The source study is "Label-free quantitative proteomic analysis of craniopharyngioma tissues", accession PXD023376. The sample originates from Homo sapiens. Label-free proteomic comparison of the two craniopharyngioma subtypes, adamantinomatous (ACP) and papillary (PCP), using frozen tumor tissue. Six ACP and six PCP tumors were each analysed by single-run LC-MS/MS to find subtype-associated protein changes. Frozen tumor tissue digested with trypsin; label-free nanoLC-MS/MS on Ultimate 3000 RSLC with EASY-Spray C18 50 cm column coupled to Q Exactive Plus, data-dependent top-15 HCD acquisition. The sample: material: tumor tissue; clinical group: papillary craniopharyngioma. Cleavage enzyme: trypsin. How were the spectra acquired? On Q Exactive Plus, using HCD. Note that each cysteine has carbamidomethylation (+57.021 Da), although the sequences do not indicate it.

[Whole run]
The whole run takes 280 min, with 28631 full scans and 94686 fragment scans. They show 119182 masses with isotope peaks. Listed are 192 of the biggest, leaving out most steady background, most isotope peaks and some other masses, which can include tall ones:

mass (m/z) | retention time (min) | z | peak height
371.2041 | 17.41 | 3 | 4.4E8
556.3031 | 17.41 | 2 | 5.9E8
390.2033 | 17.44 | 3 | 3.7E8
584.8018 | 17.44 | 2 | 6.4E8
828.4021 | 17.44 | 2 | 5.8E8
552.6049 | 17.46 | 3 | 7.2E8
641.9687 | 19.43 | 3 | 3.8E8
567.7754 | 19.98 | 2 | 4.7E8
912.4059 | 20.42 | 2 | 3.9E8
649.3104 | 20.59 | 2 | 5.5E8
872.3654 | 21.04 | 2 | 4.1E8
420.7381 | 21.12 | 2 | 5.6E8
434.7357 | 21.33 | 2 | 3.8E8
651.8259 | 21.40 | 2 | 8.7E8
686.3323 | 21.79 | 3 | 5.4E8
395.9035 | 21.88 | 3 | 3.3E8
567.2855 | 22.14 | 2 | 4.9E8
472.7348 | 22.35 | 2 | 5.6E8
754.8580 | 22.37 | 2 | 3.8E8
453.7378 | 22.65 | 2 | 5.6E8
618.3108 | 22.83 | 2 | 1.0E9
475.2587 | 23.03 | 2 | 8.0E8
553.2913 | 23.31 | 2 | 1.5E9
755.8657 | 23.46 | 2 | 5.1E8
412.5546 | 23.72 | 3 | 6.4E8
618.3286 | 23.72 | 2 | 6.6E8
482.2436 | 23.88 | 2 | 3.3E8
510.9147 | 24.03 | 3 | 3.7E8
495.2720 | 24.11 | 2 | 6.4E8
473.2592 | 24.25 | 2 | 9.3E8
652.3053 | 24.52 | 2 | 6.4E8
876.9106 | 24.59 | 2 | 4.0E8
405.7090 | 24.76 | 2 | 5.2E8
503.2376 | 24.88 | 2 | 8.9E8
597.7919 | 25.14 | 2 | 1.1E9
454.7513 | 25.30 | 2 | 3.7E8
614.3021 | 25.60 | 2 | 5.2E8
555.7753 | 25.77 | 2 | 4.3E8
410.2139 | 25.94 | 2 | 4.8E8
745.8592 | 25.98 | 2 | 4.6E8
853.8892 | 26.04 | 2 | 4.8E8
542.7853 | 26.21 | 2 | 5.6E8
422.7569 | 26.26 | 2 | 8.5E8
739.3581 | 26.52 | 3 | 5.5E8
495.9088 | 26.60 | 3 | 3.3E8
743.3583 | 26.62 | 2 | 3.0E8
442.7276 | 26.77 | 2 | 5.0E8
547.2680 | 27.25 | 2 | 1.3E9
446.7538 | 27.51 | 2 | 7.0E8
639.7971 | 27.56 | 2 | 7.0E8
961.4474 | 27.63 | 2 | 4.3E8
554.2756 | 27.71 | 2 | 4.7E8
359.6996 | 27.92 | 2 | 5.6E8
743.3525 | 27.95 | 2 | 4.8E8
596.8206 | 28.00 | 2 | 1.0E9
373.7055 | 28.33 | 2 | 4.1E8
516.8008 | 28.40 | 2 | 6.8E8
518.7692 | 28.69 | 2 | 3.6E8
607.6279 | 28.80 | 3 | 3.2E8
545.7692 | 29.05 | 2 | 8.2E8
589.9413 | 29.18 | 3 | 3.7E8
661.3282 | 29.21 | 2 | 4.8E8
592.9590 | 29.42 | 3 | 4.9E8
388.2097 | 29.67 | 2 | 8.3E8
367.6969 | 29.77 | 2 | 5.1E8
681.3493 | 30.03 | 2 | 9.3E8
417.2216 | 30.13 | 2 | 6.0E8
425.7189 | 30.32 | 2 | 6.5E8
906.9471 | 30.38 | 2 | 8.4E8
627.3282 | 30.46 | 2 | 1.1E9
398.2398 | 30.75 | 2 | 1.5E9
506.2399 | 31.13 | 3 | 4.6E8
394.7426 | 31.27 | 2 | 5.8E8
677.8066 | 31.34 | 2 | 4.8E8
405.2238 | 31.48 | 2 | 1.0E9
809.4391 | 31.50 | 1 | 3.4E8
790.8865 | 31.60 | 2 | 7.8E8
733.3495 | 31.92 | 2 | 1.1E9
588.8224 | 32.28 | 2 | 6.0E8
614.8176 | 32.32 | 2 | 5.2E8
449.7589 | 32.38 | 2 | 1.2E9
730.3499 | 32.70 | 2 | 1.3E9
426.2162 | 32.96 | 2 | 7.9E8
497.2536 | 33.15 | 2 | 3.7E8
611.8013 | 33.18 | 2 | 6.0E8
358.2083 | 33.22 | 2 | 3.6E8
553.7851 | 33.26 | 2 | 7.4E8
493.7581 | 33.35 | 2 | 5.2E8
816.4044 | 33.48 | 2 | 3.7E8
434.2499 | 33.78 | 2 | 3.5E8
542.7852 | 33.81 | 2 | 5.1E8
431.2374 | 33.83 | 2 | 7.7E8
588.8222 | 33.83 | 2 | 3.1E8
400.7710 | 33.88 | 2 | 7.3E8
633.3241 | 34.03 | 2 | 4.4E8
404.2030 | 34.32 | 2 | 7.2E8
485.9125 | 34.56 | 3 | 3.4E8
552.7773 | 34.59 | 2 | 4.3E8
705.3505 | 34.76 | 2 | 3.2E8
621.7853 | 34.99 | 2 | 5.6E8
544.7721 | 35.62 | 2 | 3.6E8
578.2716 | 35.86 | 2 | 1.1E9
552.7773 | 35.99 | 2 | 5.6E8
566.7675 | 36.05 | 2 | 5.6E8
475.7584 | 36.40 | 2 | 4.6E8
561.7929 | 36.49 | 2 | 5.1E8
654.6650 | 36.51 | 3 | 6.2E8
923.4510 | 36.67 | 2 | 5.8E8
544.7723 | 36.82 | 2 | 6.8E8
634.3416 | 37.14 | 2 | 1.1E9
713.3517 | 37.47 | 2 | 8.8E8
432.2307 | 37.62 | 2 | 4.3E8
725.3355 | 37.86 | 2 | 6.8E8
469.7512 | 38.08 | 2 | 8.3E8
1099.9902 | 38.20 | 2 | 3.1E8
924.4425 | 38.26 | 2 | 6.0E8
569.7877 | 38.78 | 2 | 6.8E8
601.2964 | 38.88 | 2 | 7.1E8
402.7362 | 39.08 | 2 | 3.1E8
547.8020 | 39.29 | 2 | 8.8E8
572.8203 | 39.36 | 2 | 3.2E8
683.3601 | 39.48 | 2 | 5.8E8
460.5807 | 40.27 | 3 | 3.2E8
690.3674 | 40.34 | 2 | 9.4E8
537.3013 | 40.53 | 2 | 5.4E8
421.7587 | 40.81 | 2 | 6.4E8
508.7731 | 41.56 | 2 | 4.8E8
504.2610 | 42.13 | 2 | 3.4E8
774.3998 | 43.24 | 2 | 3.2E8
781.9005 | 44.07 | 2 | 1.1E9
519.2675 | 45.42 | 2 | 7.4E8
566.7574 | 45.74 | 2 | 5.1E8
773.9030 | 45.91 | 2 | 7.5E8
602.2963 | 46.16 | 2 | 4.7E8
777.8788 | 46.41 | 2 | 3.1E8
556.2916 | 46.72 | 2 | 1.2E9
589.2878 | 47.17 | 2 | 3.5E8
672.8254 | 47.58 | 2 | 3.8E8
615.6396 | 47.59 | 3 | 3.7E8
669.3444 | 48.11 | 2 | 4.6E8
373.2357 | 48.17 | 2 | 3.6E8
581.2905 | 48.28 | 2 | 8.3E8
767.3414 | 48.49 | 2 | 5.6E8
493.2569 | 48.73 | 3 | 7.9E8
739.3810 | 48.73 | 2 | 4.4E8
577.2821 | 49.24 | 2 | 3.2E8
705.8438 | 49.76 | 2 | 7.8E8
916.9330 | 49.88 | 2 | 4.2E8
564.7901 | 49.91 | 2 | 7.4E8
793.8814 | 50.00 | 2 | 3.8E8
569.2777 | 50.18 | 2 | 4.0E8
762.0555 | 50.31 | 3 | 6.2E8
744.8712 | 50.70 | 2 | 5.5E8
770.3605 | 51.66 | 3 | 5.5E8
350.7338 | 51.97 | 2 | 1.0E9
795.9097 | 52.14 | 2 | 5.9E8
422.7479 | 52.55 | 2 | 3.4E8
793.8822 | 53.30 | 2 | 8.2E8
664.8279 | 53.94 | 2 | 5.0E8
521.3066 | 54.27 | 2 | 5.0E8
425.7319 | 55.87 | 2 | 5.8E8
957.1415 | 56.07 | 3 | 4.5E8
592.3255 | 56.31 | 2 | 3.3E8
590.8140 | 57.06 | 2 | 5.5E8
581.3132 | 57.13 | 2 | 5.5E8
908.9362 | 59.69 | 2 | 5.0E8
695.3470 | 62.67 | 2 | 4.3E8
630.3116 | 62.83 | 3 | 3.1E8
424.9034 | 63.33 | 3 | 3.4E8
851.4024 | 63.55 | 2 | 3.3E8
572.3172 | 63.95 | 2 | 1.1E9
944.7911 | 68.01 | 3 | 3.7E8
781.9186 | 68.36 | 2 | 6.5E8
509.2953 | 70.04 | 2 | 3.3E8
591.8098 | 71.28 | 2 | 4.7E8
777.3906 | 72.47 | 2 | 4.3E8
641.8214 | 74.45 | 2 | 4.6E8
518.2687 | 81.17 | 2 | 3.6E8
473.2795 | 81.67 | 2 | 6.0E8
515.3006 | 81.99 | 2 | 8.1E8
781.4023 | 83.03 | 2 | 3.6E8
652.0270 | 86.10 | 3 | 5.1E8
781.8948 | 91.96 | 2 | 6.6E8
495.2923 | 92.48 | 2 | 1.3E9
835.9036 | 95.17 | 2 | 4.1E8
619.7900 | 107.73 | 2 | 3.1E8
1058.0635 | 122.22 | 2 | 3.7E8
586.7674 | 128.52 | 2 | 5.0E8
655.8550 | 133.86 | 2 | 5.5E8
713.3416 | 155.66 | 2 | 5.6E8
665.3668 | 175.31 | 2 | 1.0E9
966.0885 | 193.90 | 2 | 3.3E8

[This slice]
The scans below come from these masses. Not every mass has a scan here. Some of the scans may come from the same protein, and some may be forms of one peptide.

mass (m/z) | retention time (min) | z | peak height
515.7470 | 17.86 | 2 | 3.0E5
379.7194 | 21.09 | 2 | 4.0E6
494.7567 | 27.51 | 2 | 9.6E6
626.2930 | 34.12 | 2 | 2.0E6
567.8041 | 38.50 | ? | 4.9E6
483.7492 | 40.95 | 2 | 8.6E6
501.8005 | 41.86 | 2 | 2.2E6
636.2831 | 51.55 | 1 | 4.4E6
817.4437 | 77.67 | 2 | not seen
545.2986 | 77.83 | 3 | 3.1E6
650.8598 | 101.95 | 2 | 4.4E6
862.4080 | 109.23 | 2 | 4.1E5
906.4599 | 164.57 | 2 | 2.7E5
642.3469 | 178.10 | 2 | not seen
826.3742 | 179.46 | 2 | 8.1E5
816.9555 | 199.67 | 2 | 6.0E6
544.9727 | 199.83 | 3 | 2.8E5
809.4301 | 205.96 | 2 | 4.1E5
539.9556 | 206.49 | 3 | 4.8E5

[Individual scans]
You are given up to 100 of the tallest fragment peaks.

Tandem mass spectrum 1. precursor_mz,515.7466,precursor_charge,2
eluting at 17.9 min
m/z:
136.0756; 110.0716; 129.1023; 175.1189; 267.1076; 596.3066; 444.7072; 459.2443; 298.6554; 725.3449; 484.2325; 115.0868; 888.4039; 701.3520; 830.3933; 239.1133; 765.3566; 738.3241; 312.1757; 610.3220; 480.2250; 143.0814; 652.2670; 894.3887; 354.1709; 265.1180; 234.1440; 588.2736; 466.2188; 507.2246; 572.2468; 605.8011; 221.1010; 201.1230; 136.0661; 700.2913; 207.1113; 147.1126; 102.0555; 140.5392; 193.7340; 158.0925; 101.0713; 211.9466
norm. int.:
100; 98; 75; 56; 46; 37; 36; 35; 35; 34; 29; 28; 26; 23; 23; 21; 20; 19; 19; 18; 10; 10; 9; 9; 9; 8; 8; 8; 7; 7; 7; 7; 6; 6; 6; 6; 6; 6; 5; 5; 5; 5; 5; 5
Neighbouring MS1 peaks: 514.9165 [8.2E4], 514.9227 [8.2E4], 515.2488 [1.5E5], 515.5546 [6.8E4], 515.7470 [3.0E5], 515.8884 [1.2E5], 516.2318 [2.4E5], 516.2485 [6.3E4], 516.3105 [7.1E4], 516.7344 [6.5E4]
Ions assigned: 175.1189 y1+; 312.1757 y2+; 459.2443 y3+; 596.3066 y4+; 298.6554 y4++; 725.3449 y5+; 888.4039 y6+; 444.7072 y6++; 480.2250 y7++; 143.0814 b2+; 572.2468 b5+; 158.0925 y1-NH3+; 354.1709 y5-H2O++; 115.0868 a2+; 507.2246 precursor-NH3++; 239.1133 internal-EH-CO; 267.1076 internal-EH; 102.0555 immonium E; 110.0716 immonium H; 136.0756 immonium Y
Leading candidate: AAYEHFHR
Estimated confidence: almost certain, 99%
Protein: Periplakin (PPL, O60437)

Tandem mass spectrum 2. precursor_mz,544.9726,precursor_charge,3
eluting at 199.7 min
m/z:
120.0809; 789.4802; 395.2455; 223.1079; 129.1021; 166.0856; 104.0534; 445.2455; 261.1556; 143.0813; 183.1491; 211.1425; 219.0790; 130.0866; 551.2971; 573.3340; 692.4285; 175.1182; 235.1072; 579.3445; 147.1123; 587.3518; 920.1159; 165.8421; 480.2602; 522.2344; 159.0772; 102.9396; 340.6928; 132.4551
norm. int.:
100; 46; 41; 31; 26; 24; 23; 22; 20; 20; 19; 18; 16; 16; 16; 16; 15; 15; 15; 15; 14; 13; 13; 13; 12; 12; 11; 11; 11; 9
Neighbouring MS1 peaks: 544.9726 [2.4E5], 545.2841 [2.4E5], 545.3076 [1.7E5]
Ions assigned: 147.1123 y1+; 579.3445 y5+; 692.4285 y6+; 789.4802 y7+; 395.2455 y7++; 219.0790 b2+; 129.1021 y1-H2O+; 130.0866 y1-NH3+; 104.0534 immonium M
Leading candidate: SMLDQLGVPLYAVVK
Estimated confidence: highly likely, 90%
Protein: Peroxiredoxin-like 2A (PRXL2A, Q9BRX8)

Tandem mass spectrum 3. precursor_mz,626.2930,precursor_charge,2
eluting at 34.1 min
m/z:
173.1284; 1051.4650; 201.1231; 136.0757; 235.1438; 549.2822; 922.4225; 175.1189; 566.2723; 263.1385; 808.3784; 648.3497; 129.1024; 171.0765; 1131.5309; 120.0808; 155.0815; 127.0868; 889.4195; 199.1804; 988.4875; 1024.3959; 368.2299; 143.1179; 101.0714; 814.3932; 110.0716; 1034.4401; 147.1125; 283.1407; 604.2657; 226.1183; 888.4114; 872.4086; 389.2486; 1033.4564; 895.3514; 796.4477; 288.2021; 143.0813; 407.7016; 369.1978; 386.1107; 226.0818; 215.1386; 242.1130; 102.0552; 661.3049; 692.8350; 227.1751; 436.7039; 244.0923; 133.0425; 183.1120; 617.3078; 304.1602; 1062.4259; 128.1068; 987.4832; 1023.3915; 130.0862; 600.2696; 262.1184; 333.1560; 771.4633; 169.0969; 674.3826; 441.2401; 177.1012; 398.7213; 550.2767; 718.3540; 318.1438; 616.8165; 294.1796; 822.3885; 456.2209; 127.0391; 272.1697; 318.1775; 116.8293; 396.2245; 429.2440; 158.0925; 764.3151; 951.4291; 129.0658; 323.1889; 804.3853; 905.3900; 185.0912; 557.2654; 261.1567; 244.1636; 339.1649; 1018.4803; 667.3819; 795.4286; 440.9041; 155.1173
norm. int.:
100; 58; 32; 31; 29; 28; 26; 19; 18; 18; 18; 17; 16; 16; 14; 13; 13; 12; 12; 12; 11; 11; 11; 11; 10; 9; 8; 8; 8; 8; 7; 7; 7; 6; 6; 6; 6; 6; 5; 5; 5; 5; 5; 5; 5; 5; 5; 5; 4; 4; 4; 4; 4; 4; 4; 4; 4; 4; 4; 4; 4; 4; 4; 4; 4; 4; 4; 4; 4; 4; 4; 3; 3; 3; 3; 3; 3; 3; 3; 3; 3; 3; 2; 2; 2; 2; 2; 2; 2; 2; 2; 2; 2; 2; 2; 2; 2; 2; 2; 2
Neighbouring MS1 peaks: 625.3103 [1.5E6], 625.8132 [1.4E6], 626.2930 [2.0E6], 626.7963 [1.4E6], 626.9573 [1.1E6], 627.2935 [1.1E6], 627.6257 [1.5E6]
Ions assigned: 175.1189 y1+; 288.2021 y2+; 389.2486 y3+; 549.2822 y4+; 648.3497 y5+; 808.3784 y6+; 922.4225 y7+; 1051.4650 y8+; 201.1231 b2+; 158.0925 y1-NH3+; 905.3900 y7-NH3+; 1033.4564 y8-H2O+; 1034.4401 y8-NH3+; 183.1120 b2-H2O+; 173.1284 a2+; 102.0552 immonium E; 133.0425 immonium C(cam)
Leading candidate: TVENCVCTLR
Estimated confidence: almost certain, 99%
Protein: Plakophilin-4 (PKP4, Q99569)

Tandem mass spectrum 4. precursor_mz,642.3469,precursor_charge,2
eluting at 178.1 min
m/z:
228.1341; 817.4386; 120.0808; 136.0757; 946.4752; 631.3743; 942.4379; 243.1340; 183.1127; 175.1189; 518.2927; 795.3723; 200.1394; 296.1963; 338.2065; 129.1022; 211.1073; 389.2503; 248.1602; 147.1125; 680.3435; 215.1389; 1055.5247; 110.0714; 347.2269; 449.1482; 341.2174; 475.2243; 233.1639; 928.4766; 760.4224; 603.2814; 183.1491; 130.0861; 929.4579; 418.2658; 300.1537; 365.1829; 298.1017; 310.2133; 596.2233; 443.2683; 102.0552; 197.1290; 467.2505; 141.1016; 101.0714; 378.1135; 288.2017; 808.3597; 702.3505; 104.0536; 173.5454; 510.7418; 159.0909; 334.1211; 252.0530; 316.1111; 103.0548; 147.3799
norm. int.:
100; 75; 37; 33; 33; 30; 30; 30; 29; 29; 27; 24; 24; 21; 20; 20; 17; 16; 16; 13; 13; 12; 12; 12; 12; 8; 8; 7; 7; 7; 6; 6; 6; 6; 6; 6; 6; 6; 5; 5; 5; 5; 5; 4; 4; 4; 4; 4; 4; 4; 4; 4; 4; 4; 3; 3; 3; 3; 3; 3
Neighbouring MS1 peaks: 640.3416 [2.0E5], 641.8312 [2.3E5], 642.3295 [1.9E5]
Ions assigned: 175.1189 y1+; 288.2017 y2+; 389.2503 y3+; 518.2927 y4+; 631.3743 y5+; 760.4224 y6+; 817.4386 y7+; 946.4752 y8+; 338.2065 b3+; 467.2505 b4+; 928.4766 y8-H2O+; 929.4579 y8-NH3+; 197.1290 a2+; 310.2133 a3+; 298.1017 internal-EGE-H2O; 300.1537 internal-LEG; 316.1111 internal-EGE; 101.0714 immonium Q; 102.0552 immonium E
Leading candidate: [Gln->pyro-Glu]-QLLEGELETLR
Estimated confidence: almost certain, 99%
Protein: Periplakin (PPL, O60437)
Further peaks fit a co-eluting peptide: LNIFDMMAVTK, charge 2, m/z 641.83; its peaks: 147.1125 y1+; 228.1341 b2+; 248.1602 y2+; 341.2174 b3+; 347.2269 y3+; 418.2658 y4+; 680.3435 y6+; 795.3723 y7+; 942.4379 y8+; 1055.5247 y9+

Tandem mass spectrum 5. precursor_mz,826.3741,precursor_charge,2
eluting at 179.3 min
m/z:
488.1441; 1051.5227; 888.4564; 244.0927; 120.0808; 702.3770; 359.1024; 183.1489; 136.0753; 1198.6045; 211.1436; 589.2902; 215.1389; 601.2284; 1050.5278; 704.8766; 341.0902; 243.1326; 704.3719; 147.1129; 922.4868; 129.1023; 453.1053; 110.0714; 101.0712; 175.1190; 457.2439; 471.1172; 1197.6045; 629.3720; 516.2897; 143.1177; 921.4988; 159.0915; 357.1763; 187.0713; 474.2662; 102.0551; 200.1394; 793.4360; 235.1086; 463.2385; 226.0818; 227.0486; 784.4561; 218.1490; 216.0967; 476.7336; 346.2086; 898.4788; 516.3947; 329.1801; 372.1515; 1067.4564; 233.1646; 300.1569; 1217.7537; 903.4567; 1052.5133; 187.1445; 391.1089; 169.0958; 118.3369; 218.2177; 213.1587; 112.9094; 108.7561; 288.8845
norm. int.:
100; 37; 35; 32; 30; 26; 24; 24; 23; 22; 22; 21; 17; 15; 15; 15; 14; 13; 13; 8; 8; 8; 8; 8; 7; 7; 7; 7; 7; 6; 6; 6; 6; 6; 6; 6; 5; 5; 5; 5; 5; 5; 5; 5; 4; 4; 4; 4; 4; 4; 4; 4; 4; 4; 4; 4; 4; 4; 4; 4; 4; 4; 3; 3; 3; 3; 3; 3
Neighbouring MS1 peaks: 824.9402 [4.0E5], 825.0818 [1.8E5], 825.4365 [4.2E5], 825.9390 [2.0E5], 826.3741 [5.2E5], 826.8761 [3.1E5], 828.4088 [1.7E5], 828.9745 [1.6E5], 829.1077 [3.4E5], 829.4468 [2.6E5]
Ions assigned: 147.1129 y1+; 218.1490 y2+; 346.2086 y3+; 474.2662 y4+; 589.2902 y5+; 702.3770 y6+; 888.4564 y7+; 1051.5227 y8+; 359.1024 b3+; 488.1441 b4+; 601.2284 b5+; 129.1023 y1-H2O+; 200.1394 y2-H2O+; 329.1801 y3-NH3+; 457.2439 y4-NH3+; 341.0902 b3-H2O+; 471.1172 b4-NH3+; 215.1389 internal-EL-CO; 216.0967 internal-DQ-CO; 243.1326 internal-EL; 244.0927 internal-DQ; 357.1763 internal-LDQ; 372.1515 internal-DQQ; 101.0712 immonium Q; 102.0551 immonium E; 136.0753 immonium Y; 159.0915 immonium W
Leading candidate: CTN[Ammonia-loss]ELYWLDQQAK
Estimated confidence: about even, 50%
Could also be: something unlisted, about even, 50%
Protein: Periplakin (PPL, O60437), if the peptide is right

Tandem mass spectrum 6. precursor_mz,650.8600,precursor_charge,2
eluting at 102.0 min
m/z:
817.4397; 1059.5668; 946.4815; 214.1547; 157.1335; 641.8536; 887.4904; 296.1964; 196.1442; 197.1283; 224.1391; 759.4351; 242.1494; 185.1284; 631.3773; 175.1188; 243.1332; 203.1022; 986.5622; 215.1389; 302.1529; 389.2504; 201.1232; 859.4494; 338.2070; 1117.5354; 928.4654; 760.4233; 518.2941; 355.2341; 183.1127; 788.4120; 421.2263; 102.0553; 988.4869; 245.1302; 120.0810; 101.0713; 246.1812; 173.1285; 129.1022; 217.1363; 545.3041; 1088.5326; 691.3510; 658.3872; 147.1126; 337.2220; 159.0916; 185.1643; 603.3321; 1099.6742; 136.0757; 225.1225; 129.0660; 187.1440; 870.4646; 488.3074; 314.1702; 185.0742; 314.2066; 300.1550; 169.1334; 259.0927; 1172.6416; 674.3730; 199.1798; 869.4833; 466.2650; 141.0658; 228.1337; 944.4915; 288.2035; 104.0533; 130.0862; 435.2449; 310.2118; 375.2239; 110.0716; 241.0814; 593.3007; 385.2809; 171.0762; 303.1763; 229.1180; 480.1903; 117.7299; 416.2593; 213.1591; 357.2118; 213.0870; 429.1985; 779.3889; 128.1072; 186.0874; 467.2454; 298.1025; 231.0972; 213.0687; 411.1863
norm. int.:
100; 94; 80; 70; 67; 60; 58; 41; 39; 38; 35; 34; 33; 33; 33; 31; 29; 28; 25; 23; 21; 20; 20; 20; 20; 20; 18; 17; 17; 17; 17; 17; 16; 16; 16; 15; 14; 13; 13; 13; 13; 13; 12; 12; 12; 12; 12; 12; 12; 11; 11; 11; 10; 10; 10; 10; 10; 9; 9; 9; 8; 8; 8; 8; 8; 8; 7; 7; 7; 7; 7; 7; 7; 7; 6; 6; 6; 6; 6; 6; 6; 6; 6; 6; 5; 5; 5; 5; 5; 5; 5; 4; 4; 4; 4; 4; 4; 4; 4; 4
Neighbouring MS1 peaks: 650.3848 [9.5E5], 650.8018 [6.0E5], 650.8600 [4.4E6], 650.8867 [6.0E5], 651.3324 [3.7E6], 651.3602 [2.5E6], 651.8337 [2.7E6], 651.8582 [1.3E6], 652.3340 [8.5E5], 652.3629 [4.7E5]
Compared with scan 4, the neutral mass is about 17.03 Da heavier. The peaks in common include that scan's y1+, y2+, y3+, y4+, y5+, y6+, y7+ and y8+. Shifted by that mass: that scan's b3+ to 355.2341.
Ions assigned: 175.1188 y1+; 288.2035 y2+; 389.2504 y3+; 518.2941 y4+; 631.3773 y5+; 760.4233 y6+; 817.4397 y7+; 946.4815 y8+; 1059.5668 y9+; 1172.6416 y10+; 242.1494 b2+; 355.2341 b3+; 928.4654 y8-H2O+; 224.1391 b2-H2O+; 225.1225 b2-NH3+; 337.2220 b3-H2O+; 338.2070 b3-NH3+; 466.2650 b4-H2O+; 467.2454 b4-NH3+; 101.0713 a1+; 214.1547 a2+; 641.8536 precursor-H2O++; 187.1440 internal-TL-CO; 197.1283 internal-TL-H2O; 203.1022 internal-ET-CO; 213.0870 internal-ET-H2O; 215.1389 internal-TL; 231.0972 internal-ET; 243.1332 internal-LE; 300.1550 internal-LEG; 429.1985 internal-LEGE; 102.0553 immonium E
Leading candidate: QLLEGELETLR
Estimated confidence: almost certain, 99%
Protein: Periplakin (PPL, O60437)

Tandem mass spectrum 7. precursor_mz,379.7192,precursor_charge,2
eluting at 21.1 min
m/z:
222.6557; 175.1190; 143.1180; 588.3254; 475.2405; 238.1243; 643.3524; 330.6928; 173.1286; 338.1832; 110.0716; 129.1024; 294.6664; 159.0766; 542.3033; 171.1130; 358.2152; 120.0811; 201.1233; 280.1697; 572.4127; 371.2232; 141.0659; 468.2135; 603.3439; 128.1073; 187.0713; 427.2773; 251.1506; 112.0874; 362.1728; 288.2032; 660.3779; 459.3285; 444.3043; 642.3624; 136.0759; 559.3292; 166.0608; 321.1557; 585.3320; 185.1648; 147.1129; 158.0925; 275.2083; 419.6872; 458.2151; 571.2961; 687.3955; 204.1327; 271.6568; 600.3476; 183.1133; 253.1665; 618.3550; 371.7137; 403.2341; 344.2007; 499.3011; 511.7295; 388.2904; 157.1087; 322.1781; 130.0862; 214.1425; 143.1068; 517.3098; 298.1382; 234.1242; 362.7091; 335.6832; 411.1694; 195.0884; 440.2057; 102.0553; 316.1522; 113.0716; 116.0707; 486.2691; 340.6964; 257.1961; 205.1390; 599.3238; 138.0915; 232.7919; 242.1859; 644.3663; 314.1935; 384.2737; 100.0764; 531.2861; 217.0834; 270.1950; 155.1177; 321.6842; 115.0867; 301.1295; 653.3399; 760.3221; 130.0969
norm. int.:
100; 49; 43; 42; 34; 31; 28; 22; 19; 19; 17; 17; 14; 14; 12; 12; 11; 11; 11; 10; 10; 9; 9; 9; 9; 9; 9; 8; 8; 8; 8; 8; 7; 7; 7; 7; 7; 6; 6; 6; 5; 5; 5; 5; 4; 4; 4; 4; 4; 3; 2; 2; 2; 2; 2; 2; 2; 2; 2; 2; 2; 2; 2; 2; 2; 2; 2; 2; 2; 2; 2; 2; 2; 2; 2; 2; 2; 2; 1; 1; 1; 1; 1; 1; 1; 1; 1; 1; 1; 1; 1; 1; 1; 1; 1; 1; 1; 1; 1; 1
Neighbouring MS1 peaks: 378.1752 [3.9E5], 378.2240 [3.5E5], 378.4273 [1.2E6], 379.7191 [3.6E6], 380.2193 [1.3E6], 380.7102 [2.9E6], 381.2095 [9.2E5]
Ions assigned: no ion series assigned
Leading candidate: no confident match

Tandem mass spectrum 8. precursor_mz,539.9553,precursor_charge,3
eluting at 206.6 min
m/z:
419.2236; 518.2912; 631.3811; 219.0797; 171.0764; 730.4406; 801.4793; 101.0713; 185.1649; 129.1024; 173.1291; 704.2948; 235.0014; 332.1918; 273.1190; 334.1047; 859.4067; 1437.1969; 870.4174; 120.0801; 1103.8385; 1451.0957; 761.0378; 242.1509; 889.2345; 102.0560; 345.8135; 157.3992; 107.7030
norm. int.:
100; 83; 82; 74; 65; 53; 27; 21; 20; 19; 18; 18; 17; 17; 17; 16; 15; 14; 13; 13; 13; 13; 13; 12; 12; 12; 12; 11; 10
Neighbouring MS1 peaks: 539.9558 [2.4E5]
Ions assigned: 332.1918 y3+; 419.2236 y4+; 518.2912 y5+; 631.3811 y6+; 730.4406 y7+; 801.4793 y8+; 334.1047 b3+; 704.2948 b6+; 129.1024 y1-H2O+; 219.0797 a2+; 242.1509 internal-IQ; 273.1190 internal-SGQ; 101.0713 immonium Q; 102.0560 immonium E
Leading candidate: DMSIQELAVLVSGQK
Estimated confidence: almost certain, 99%
Protein: Periplakin (PPL, O60437)

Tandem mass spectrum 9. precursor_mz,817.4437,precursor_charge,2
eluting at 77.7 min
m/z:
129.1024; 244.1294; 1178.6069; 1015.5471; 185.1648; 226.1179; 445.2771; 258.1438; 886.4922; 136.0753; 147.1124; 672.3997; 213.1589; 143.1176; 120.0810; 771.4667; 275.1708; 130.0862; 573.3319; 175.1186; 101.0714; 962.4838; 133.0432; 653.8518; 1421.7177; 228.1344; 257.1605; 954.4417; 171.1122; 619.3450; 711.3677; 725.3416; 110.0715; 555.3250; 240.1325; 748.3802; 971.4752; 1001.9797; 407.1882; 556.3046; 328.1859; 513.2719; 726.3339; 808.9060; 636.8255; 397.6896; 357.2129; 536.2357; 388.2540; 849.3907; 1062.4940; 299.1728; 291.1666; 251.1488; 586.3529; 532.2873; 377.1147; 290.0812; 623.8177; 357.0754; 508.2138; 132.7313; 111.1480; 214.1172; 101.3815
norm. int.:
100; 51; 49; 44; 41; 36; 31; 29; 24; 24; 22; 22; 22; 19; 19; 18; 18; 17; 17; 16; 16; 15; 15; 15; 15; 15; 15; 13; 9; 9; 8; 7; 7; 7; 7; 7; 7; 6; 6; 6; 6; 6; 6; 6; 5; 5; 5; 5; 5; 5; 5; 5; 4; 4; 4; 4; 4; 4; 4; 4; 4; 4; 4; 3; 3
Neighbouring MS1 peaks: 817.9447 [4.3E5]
Ions assigned: 147.1124 y1+; 275.1708 y2+; 388.2540 y3+; 445.2771 y4+; 573.3319 y5+; 672.3997 y6+; 771.4667 y7+; 886.4922 y8+; 1015.5471 y9+; 1178.6069 y10+; 653.8518 y11++; 1421.7177 y12+; 711.3677 y12++; 213.1589 b2+; 328.1859 b3+; 619.3450 b5+; 748.3802 b6+; 962.4838 b8+; 623.8177 b11++; 129.1024 y1-H2O+; 130.0862 y1-NH3+; 257.1605 y2-H2O+; 258.1438 y2-NH3+; 556.3046 y5-NH3+; 185.1648 a2+; 143.1176 internal-GL-CO; 171.1122 internal-GL; 228.1344 internal-VQ; 244.1294 internal-DK; 299.1728 internal-QGL; 357.2129 internal-LDK; 407.1882 internal-DKY; 536.2357 internal-DKYE; 101.0714 immonium Q; 136.0753 immonium Y
Leading candidate: VLDKYEDVVQGLQK
Estimated confidence: almost certain, 99%
Protein: Periplakin (PPL, O60437)

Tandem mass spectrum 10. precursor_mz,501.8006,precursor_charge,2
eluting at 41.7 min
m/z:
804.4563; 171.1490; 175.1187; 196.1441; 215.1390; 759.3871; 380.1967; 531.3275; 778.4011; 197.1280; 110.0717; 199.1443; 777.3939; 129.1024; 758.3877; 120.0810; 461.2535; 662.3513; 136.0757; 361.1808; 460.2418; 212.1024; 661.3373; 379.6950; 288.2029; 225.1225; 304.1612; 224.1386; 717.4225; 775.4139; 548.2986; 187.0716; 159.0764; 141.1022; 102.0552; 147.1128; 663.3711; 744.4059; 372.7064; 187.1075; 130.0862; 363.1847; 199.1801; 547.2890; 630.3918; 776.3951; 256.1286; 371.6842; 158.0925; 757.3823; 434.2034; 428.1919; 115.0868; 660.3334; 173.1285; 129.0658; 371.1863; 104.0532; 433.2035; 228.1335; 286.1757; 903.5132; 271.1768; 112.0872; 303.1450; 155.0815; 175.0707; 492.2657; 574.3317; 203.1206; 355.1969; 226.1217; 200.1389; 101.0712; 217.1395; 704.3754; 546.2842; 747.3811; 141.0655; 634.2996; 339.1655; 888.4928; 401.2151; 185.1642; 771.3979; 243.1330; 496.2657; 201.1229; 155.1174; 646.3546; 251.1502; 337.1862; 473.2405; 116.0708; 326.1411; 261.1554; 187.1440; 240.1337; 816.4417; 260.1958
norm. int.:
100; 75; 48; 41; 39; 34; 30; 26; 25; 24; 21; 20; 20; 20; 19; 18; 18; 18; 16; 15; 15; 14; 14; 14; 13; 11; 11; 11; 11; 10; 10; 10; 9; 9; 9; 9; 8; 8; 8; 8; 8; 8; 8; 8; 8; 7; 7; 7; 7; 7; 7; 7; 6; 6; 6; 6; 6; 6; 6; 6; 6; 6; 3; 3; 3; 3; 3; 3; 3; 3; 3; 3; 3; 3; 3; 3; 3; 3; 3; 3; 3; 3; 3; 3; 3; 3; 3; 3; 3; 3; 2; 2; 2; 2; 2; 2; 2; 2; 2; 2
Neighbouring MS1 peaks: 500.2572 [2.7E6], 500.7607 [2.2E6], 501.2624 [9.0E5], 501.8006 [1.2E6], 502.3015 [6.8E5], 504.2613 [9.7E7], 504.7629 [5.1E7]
Ions assigned: 175.1187 y1+; 288.2029 y2+; 531.3275 y5+; 630.3918 y6+; 717.4225 y7+; 804.4563 y8+; 199.1443 b2+; 286.1757 b3+; 158.0925 y1-NH3+; 271.1768 y2-NH3+; 355.1969 b4-H2O+; 171.1490 a2+; 112.0872 immonium R-NH3
Leading candidate: VVSSVATALR
Estimated confidence: almost certain, 99%
Protein: Plakophilin-4 (PKP4, Q99569)

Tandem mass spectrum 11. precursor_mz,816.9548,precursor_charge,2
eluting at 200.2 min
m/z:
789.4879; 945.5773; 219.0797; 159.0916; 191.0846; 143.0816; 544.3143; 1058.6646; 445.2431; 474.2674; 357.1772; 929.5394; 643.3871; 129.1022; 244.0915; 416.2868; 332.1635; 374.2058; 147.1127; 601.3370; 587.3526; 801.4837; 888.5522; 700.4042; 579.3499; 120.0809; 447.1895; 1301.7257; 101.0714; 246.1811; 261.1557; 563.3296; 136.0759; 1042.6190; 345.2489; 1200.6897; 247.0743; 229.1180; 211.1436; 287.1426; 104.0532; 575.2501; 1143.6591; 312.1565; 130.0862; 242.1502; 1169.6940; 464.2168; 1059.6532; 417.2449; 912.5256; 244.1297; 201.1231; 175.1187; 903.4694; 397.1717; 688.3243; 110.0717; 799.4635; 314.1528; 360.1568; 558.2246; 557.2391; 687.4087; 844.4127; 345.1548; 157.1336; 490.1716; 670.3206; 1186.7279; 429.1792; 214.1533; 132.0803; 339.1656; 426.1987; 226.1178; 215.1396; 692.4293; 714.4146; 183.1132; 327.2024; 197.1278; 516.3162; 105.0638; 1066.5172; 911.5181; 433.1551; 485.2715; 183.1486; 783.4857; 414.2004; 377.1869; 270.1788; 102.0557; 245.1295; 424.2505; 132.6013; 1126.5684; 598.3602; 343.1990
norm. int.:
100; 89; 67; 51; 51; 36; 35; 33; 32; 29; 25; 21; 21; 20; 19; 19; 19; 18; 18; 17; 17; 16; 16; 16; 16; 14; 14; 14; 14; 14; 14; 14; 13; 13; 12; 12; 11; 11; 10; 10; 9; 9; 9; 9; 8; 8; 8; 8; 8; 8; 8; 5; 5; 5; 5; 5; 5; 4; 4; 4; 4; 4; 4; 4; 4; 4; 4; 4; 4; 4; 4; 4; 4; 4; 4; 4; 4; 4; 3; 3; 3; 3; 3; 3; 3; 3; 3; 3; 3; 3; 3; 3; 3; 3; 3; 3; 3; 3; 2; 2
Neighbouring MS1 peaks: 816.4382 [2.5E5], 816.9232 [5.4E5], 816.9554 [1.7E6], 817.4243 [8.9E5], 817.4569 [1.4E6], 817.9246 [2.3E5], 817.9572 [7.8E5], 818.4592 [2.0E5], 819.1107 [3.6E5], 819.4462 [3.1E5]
Same neutral mass as scan 2, at another charge. The peaks in common include that scan's b2+, y1+, y5+, y6+ and y7+.
Ions assigned: 147.1127 y1+; 246.1811 y2+; 345.2489 y3+; 416.2868 y4+; 579.3499 y5+; 692.4293 y6+; 789.4879 y7+; 888.5522 y8+; 945.5773 y9+; 1058.6646 y10+; 1186.7279 y11+; 219.0797 b2+; 332.1635 b3+; 447.1895 b4+; 575.2501 b5+; 844.4127 b8+; 129.1022 y1-H2O+; 130.0862 y1-NH3+; 1169.6940 y11-NH3+; 314.1528 b3-H2O+; 429.1792 b4-H2O+; 557.2391 b5-H2O+; 558.2246 b5-NH3+; 670.3206 b6-H2O+; 191.0846 a2+; 183.1486 internal-PL-CO; 197.1278 internal-VP; 201.1231 internal-LD-CO; 211.1436 internal-PL; 214.1533 internal-QL-CO; 229.1180 internal-LD; 242.1502 internal-QL; 244.0915 internal-DQ; 245.1295 internal-ML; 270.1788 internal-LGV; 357.1772 internal-LDQ; 360.1568 internal-MLD; 374.2058 internal-PLY; 414.2004 internal-DQLG; 445.2431 internal-PLYA; 544.3143 internal-PLYAV; 101.0714 immonium Q; 104.0532 immonium M; 136.0759 immonium Y
Leading candidate: SMLDQLGVPLYAVVK
Estimated confidence: almost certain, 99%
Protein: Peroxiredoxin-like 2A (PRXL2A, Q9BRX8)
Further peaks fit a co-eluting peptide: MDWGTLQTILGGVNK, charge 2, m/z 816.92; its peaks: 247.0743 b2+; 261.1557 y2+; 417.2449 y4+; 433.1551 b3+; 474.2674 y5+; 490.1716 b4+; 587.3526 y6+; 801.4837 y8+; 929.5394 y9+; 1042.6190 y10+; 1200.6897 y12+

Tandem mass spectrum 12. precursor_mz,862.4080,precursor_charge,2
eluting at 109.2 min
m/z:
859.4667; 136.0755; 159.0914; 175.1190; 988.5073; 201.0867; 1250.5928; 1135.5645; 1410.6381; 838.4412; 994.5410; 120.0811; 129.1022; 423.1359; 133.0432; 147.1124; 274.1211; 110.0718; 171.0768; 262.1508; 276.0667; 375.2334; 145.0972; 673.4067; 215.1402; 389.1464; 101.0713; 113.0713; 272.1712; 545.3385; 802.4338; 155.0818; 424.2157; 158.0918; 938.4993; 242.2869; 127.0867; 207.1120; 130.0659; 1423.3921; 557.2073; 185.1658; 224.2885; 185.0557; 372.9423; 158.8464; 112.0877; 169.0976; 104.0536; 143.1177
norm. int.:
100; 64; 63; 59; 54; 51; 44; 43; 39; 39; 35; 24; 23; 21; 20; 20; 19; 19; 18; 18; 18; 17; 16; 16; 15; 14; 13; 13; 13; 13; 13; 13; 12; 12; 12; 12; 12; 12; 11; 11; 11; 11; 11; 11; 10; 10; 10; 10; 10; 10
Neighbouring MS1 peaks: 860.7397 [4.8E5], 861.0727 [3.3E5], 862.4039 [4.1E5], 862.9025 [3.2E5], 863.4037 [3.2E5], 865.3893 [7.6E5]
Ions assigned: 175.1190 y1+; 262.1508 y2+; 375.2334 y3+; 545.3385 y5+; 673.4067 y6+; 802.4338 y7+; 859.4667 y8+; 988.5073 y9+; 1135.5645 y10+; 1250.5928 y11+; 1410.6381 y12+; 201.0867 b2+; 158.0918 y1-NH3+; 274.1211 internal-LC; 276.0667 internal-CD; 389.1464 internal-LCD; 423.1359 internal-CDF; 101.0713 immonium Q; 112.0877 immonium R-NH3; 120.0811 immonium F; 133.0432 immonium C(cam)
Leading candidate: EALCDFEGEQGLISR
Estimated confidence: highly likely, 90%
Protein: Periplakin (PPL, O60437)

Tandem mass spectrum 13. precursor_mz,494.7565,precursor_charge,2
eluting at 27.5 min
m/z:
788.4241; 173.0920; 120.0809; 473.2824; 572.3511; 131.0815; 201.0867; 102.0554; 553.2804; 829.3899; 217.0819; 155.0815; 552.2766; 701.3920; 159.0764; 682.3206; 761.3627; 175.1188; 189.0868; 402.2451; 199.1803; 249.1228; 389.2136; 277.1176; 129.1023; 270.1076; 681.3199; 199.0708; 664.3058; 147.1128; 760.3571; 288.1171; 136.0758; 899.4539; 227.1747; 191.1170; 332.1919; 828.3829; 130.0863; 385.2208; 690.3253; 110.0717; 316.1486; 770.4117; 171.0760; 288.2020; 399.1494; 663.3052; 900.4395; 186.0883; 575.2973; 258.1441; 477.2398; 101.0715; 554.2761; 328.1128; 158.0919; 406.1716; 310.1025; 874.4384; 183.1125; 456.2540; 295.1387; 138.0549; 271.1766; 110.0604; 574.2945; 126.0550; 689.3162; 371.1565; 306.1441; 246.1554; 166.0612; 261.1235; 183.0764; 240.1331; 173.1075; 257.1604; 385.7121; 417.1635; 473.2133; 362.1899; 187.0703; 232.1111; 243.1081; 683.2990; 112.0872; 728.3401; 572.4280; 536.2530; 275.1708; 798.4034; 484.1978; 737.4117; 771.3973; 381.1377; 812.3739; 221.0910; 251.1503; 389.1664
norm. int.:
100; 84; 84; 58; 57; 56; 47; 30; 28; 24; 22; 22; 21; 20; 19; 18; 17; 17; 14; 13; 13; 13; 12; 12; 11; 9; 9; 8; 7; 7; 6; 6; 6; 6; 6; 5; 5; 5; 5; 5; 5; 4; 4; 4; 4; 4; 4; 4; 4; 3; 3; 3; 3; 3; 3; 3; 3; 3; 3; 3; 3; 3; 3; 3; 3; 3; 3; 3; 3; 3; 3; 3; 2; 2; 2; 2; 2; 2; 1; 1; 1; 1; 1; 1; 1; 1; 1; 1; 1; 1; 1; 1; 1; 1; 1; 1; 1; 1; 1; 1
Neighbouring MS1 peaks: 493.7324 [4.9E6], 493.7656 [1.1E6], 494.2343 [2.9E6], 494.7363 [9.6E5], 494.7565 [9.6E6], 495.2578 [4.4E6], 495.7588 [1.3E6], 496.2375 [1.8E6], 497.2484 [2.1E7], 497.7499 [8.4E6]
Ions assigned: 175.1188 y1+; 288.2020 y2+; 402.2451 y3+; 473.2824 y4+; 572.3511 y5+; 701.3920 y6+; 788.4241 y7+; 201.0867 b2+; 288.1171 b3+; 417.1635 b4+; 158.0919 y1-NH3+; 271.1766 y2-NH3+; 385.2208 y3-NH3+; 456.2540 y4-NH3+; 770.4117 y7-H2O+; 771.3973 y7-NH3+; 385.7121 y7-H2O++; 899.4539 y8-H2O+; 900.4395 y8-NH3+; 183.0764 b2-H2O+; 270.1076 b3-H2O+; 399.1494 b4-H2O+; 683.2990 b7-H2O+; 173.0920 a2+; 389.1664 a4+; 186.0883 internal-AN; 189.0868 internal-ES-CO; 199.0708 internal-ES-H2O; 217.0819 internal-ES; 316.1486 internal-SEV; 102.0554 immonium E; 112.0872 immonium R-NH3
Leading candidate: AESEVANLR
Estimated confidence: almost certain, 99%
Protein: Periplakin (PPL, O60437)
Further peaks fit a co-eluting peptide: SAFEYGGQK, charge 2, m/z 493.73; its peaks: 147.1128 y1+; 159.0764 b2+; 275.1708 y2+; 306.1441 b3+; 332.1919 y3+; 389.2136 y4+; 552.2766 y5+; 681.3199 y6+; 828.3829 y7+

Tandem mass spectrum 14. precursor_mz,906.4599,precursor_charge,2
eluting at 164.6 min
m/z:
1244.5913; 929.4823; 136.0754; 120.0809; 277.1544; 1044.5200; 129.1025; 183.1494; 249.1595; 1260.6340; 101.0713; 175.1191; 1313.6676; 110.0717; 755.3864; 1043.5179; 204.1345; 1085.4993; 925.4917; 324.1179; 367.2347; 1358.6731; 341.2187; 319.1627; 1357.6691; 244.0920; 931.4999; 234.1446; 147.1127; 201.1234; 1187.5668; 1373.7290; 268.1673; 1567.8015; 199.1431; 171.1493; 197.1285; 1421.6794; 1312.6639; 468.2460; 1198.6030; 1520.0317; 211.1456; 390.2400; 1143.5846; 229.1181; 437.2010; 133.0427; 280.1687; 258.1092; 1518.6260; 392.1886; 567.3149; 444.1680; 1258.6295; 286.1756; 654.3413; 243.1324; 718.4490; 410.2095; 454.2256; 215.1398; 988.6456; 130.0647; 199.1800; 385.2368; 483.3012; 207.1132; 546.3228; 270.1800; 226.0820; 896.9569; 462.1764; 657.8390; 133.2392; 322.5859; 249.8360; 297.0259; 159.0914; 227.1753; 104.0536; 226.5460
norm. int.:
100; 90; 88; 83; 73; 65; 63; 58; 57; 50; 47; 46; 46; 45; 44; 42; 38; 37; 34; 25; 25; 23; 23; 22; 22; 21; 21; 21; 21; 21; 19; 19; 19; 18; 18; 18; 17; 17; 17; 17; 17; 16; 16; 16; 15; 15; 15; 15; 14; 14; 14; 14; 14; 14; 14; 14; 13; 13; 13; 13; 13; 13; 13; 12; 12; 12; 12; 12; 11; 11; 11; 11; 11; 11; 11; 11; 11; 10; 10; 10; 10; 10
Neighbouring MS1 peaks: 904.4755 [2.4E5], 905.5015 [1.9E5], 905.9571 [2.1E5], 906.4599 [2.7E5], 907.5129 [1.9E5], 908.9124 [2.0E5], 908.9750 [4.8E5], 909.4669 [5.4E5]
Ions assigned: no ion series assigned
Leading candidate: unassigned

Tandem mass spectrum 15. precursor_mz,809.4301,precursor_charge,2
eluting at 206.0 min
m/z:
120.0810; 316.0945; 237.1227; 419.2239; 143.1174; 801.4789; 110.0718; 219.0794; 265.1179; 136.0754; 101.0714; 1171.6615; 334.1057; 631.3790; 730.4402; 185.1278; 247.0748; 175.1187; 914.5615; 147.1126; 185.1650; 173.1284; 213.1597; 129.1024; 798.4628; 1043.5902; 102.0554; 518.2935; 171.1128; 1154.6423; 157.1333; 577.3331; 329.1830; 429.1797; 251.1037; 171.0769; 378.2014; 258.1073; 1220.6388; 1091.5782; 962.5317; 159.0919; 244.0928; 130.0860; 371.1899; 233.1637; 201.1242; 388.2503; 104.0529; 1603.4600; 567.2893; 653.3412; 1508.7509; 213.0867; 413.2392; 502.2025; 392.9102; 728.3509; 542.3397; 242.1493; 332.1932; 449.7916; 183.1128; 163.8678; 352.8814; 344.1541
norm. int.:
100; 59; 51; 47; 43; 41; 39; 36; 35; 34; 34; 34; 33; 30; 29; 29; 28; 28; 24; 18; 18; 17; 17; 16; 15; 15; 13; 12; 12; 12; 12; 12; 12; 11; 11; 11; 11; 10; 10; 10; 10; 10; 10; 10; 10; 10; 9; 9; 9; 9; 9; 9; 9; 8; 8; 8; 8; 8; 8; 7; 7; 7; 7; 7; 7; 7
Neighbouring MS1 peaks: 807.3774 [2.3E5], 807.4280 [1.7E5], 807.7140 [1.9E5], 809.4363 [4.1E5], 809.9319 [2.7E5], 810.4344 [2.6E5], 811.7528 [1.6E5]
Same neutral mass as scan 8, at another charge. Recurring here: scan 8's b3+, y3+, y4+, y5+, y6+, y7+ and y8+.
Ions assigned: 147.1126 y1+; 332.1932 y3+; 419.2239 y4+; 518.2935 y5+; 631.3790 y6+; 730.4402 y7+; 801.4789 y8+; 914.5615 y9+; 1043.5902 y10+; 1171.6615 y11+; 247.0748 b2+; 334.1057 b3+; 129.1024 y1-H2O+; 130.0860 y1-NH3+; 1154.6423 y11-NH3+; 577.3331 y11-H2O++; 316.0945 b3-H2O+; 429.1797 b4-H2O+; 219.0794 a2+; 329.1830 internal-SIQ; 371.1899 internal-IQE; 413.2392 internal-ELAV; 101.0714 immonium Q; 102.0554 immonium E; 104.0529 immonium M
Leading candidate: DMSIQELAVLVSGQK
Estimated confidence: almost certain, 99%
Protein: Periplakin (PPL, O60437)

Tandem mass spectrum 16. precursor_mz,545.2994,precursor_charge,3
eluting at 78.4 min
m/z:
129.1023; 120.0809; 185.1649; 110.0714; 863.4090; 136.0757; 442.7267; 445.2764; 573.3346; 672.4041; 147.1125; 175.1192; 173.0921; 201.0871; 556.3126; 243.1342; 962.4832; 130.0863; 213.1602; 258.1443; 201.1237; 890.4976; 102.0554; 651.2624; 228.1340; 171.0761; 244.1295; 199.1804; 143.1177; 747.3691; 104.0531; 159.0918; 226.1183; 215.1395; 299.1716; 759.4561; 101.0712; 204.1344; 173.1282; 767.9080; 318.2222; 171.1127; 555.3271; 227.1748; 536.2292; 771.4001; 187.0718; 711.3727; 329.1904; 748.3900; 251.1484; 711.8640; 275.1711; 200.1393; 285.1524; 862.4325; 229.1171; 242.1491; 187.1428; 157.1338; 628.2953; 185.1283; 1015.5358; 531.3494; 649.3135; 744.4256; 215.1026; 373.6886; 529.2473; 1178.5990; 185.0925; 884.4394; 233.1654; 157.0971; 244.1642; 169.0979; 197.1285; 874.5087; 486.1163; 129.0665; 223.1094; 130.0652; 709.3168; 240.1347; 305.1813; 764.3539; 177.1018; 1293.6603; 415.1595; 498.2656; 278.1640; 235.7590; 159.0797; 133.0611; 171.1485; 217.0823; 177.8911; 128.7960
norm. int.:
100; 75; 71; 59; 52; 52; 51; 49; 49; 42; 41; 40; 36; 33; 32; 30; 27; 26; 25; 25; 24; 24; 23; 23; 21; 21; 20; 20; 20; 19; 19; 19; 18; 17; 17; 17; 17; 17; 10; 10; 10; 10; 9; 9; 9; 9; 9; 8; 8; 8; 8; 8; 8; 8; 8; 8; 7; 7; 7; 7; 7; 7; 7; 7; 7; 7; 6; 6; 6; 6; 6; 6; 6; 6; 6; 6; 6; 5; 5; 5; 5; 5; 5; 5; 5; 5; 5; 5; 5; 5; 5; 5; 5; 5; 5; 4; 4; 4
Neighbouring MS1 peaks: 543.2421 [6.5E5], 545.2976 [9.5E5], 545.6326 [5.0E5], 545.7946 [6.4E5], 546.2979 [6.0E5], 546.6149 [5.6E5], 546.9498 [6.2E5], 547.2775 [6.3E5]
Same neutral mass as scan 9, in a different charge state. Shared peaks include scan 9's y1+, y2+, y4+, y5+, y6+, y9+, y10+ and y12++.
Ions assigned: 147.1125 y1+; 275.1711 y2+; 445.2764 y4+; 573.3346 y5+; 672.4041 y6+; 1015.5358 y9+; 1178.5990 y10+; 711.3727 y12++; 767.9080 y13++; 213.1602 b2+; 748.3900 b6+; 863.4090 b7+; 962.4832 b8+; 129.1023 y1-H2O+; 130.0863 y1-NH3+; 258.1443 y2-NH3+; 556.3126 y5-NH3+; 185.1649 a2+; 299.1716 internal-QGL; 101.0712 immonium Q; 102.0554 immonium E; 136.0757 immonium Y
Leading candidate: VLDKYEDVVQGLQK
Estimated confidence: almost certain, 99%
Protein: Periplakin (PPL, O60437)

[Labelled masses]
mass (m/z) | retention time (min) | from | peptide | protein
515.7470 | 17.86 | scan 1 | AAYEHFHR | PPL
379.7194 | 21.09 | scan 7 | no label | -
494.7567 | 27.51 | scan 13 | AESEVANLR | PPL
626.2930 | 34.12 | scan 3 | TVENCVCTLR | PKP4
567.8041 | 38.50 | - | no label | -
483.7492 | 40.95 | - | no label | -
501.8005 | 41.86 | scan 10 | VVSSVATALR | PKP4
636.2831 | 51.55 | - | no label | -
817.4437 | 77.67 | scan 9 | VLDKYEDVVQGLQK | PPL
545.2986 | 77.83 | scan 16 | VLDKYEDVVQGLQK | PPL
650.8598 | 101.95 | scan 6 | QLLEGELETLR | PPL
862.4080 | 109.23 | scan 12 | EALCDFEGEQGLISR | PPL
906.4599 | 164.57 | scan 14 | no label | -
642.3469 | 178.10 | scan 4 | [Gln->pyro-Glu]-QLLEGELETLR | PPL
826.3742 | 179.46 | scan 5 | CTN[Ammonia-loss]ELYWLDQQAK (uncertain) | PPL, if the peptide is right
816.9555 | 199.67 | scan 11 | SMLDQLGVPLYAVVK | PRXL2A
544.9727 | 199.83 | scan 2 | SMLDQLGVPLYAVVK | PRXL2A
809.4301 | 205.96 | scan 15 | DMSIQELAVLVSGQK | PPL
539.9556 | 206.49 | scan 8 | DMSIQELAVLVSGQK | PPL

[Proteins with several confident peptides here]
- Scans 1, 4, 6, 8, 9, 12, 13, 15 and 16: 6 peptides of Periplakin (PPL, O60437). These scans cover residues 370-383, 405-419, 730-737, 1184-1192, 1474-1484 and 1742-1756 of its 1756 residues. Scan 5 may belong here too.
- Scans 3 and 10: 2 peptides of Plakophilin-4 (PKP4, Q99569). These scans cover residues 738-747 and 888-897 of its 1192 residues.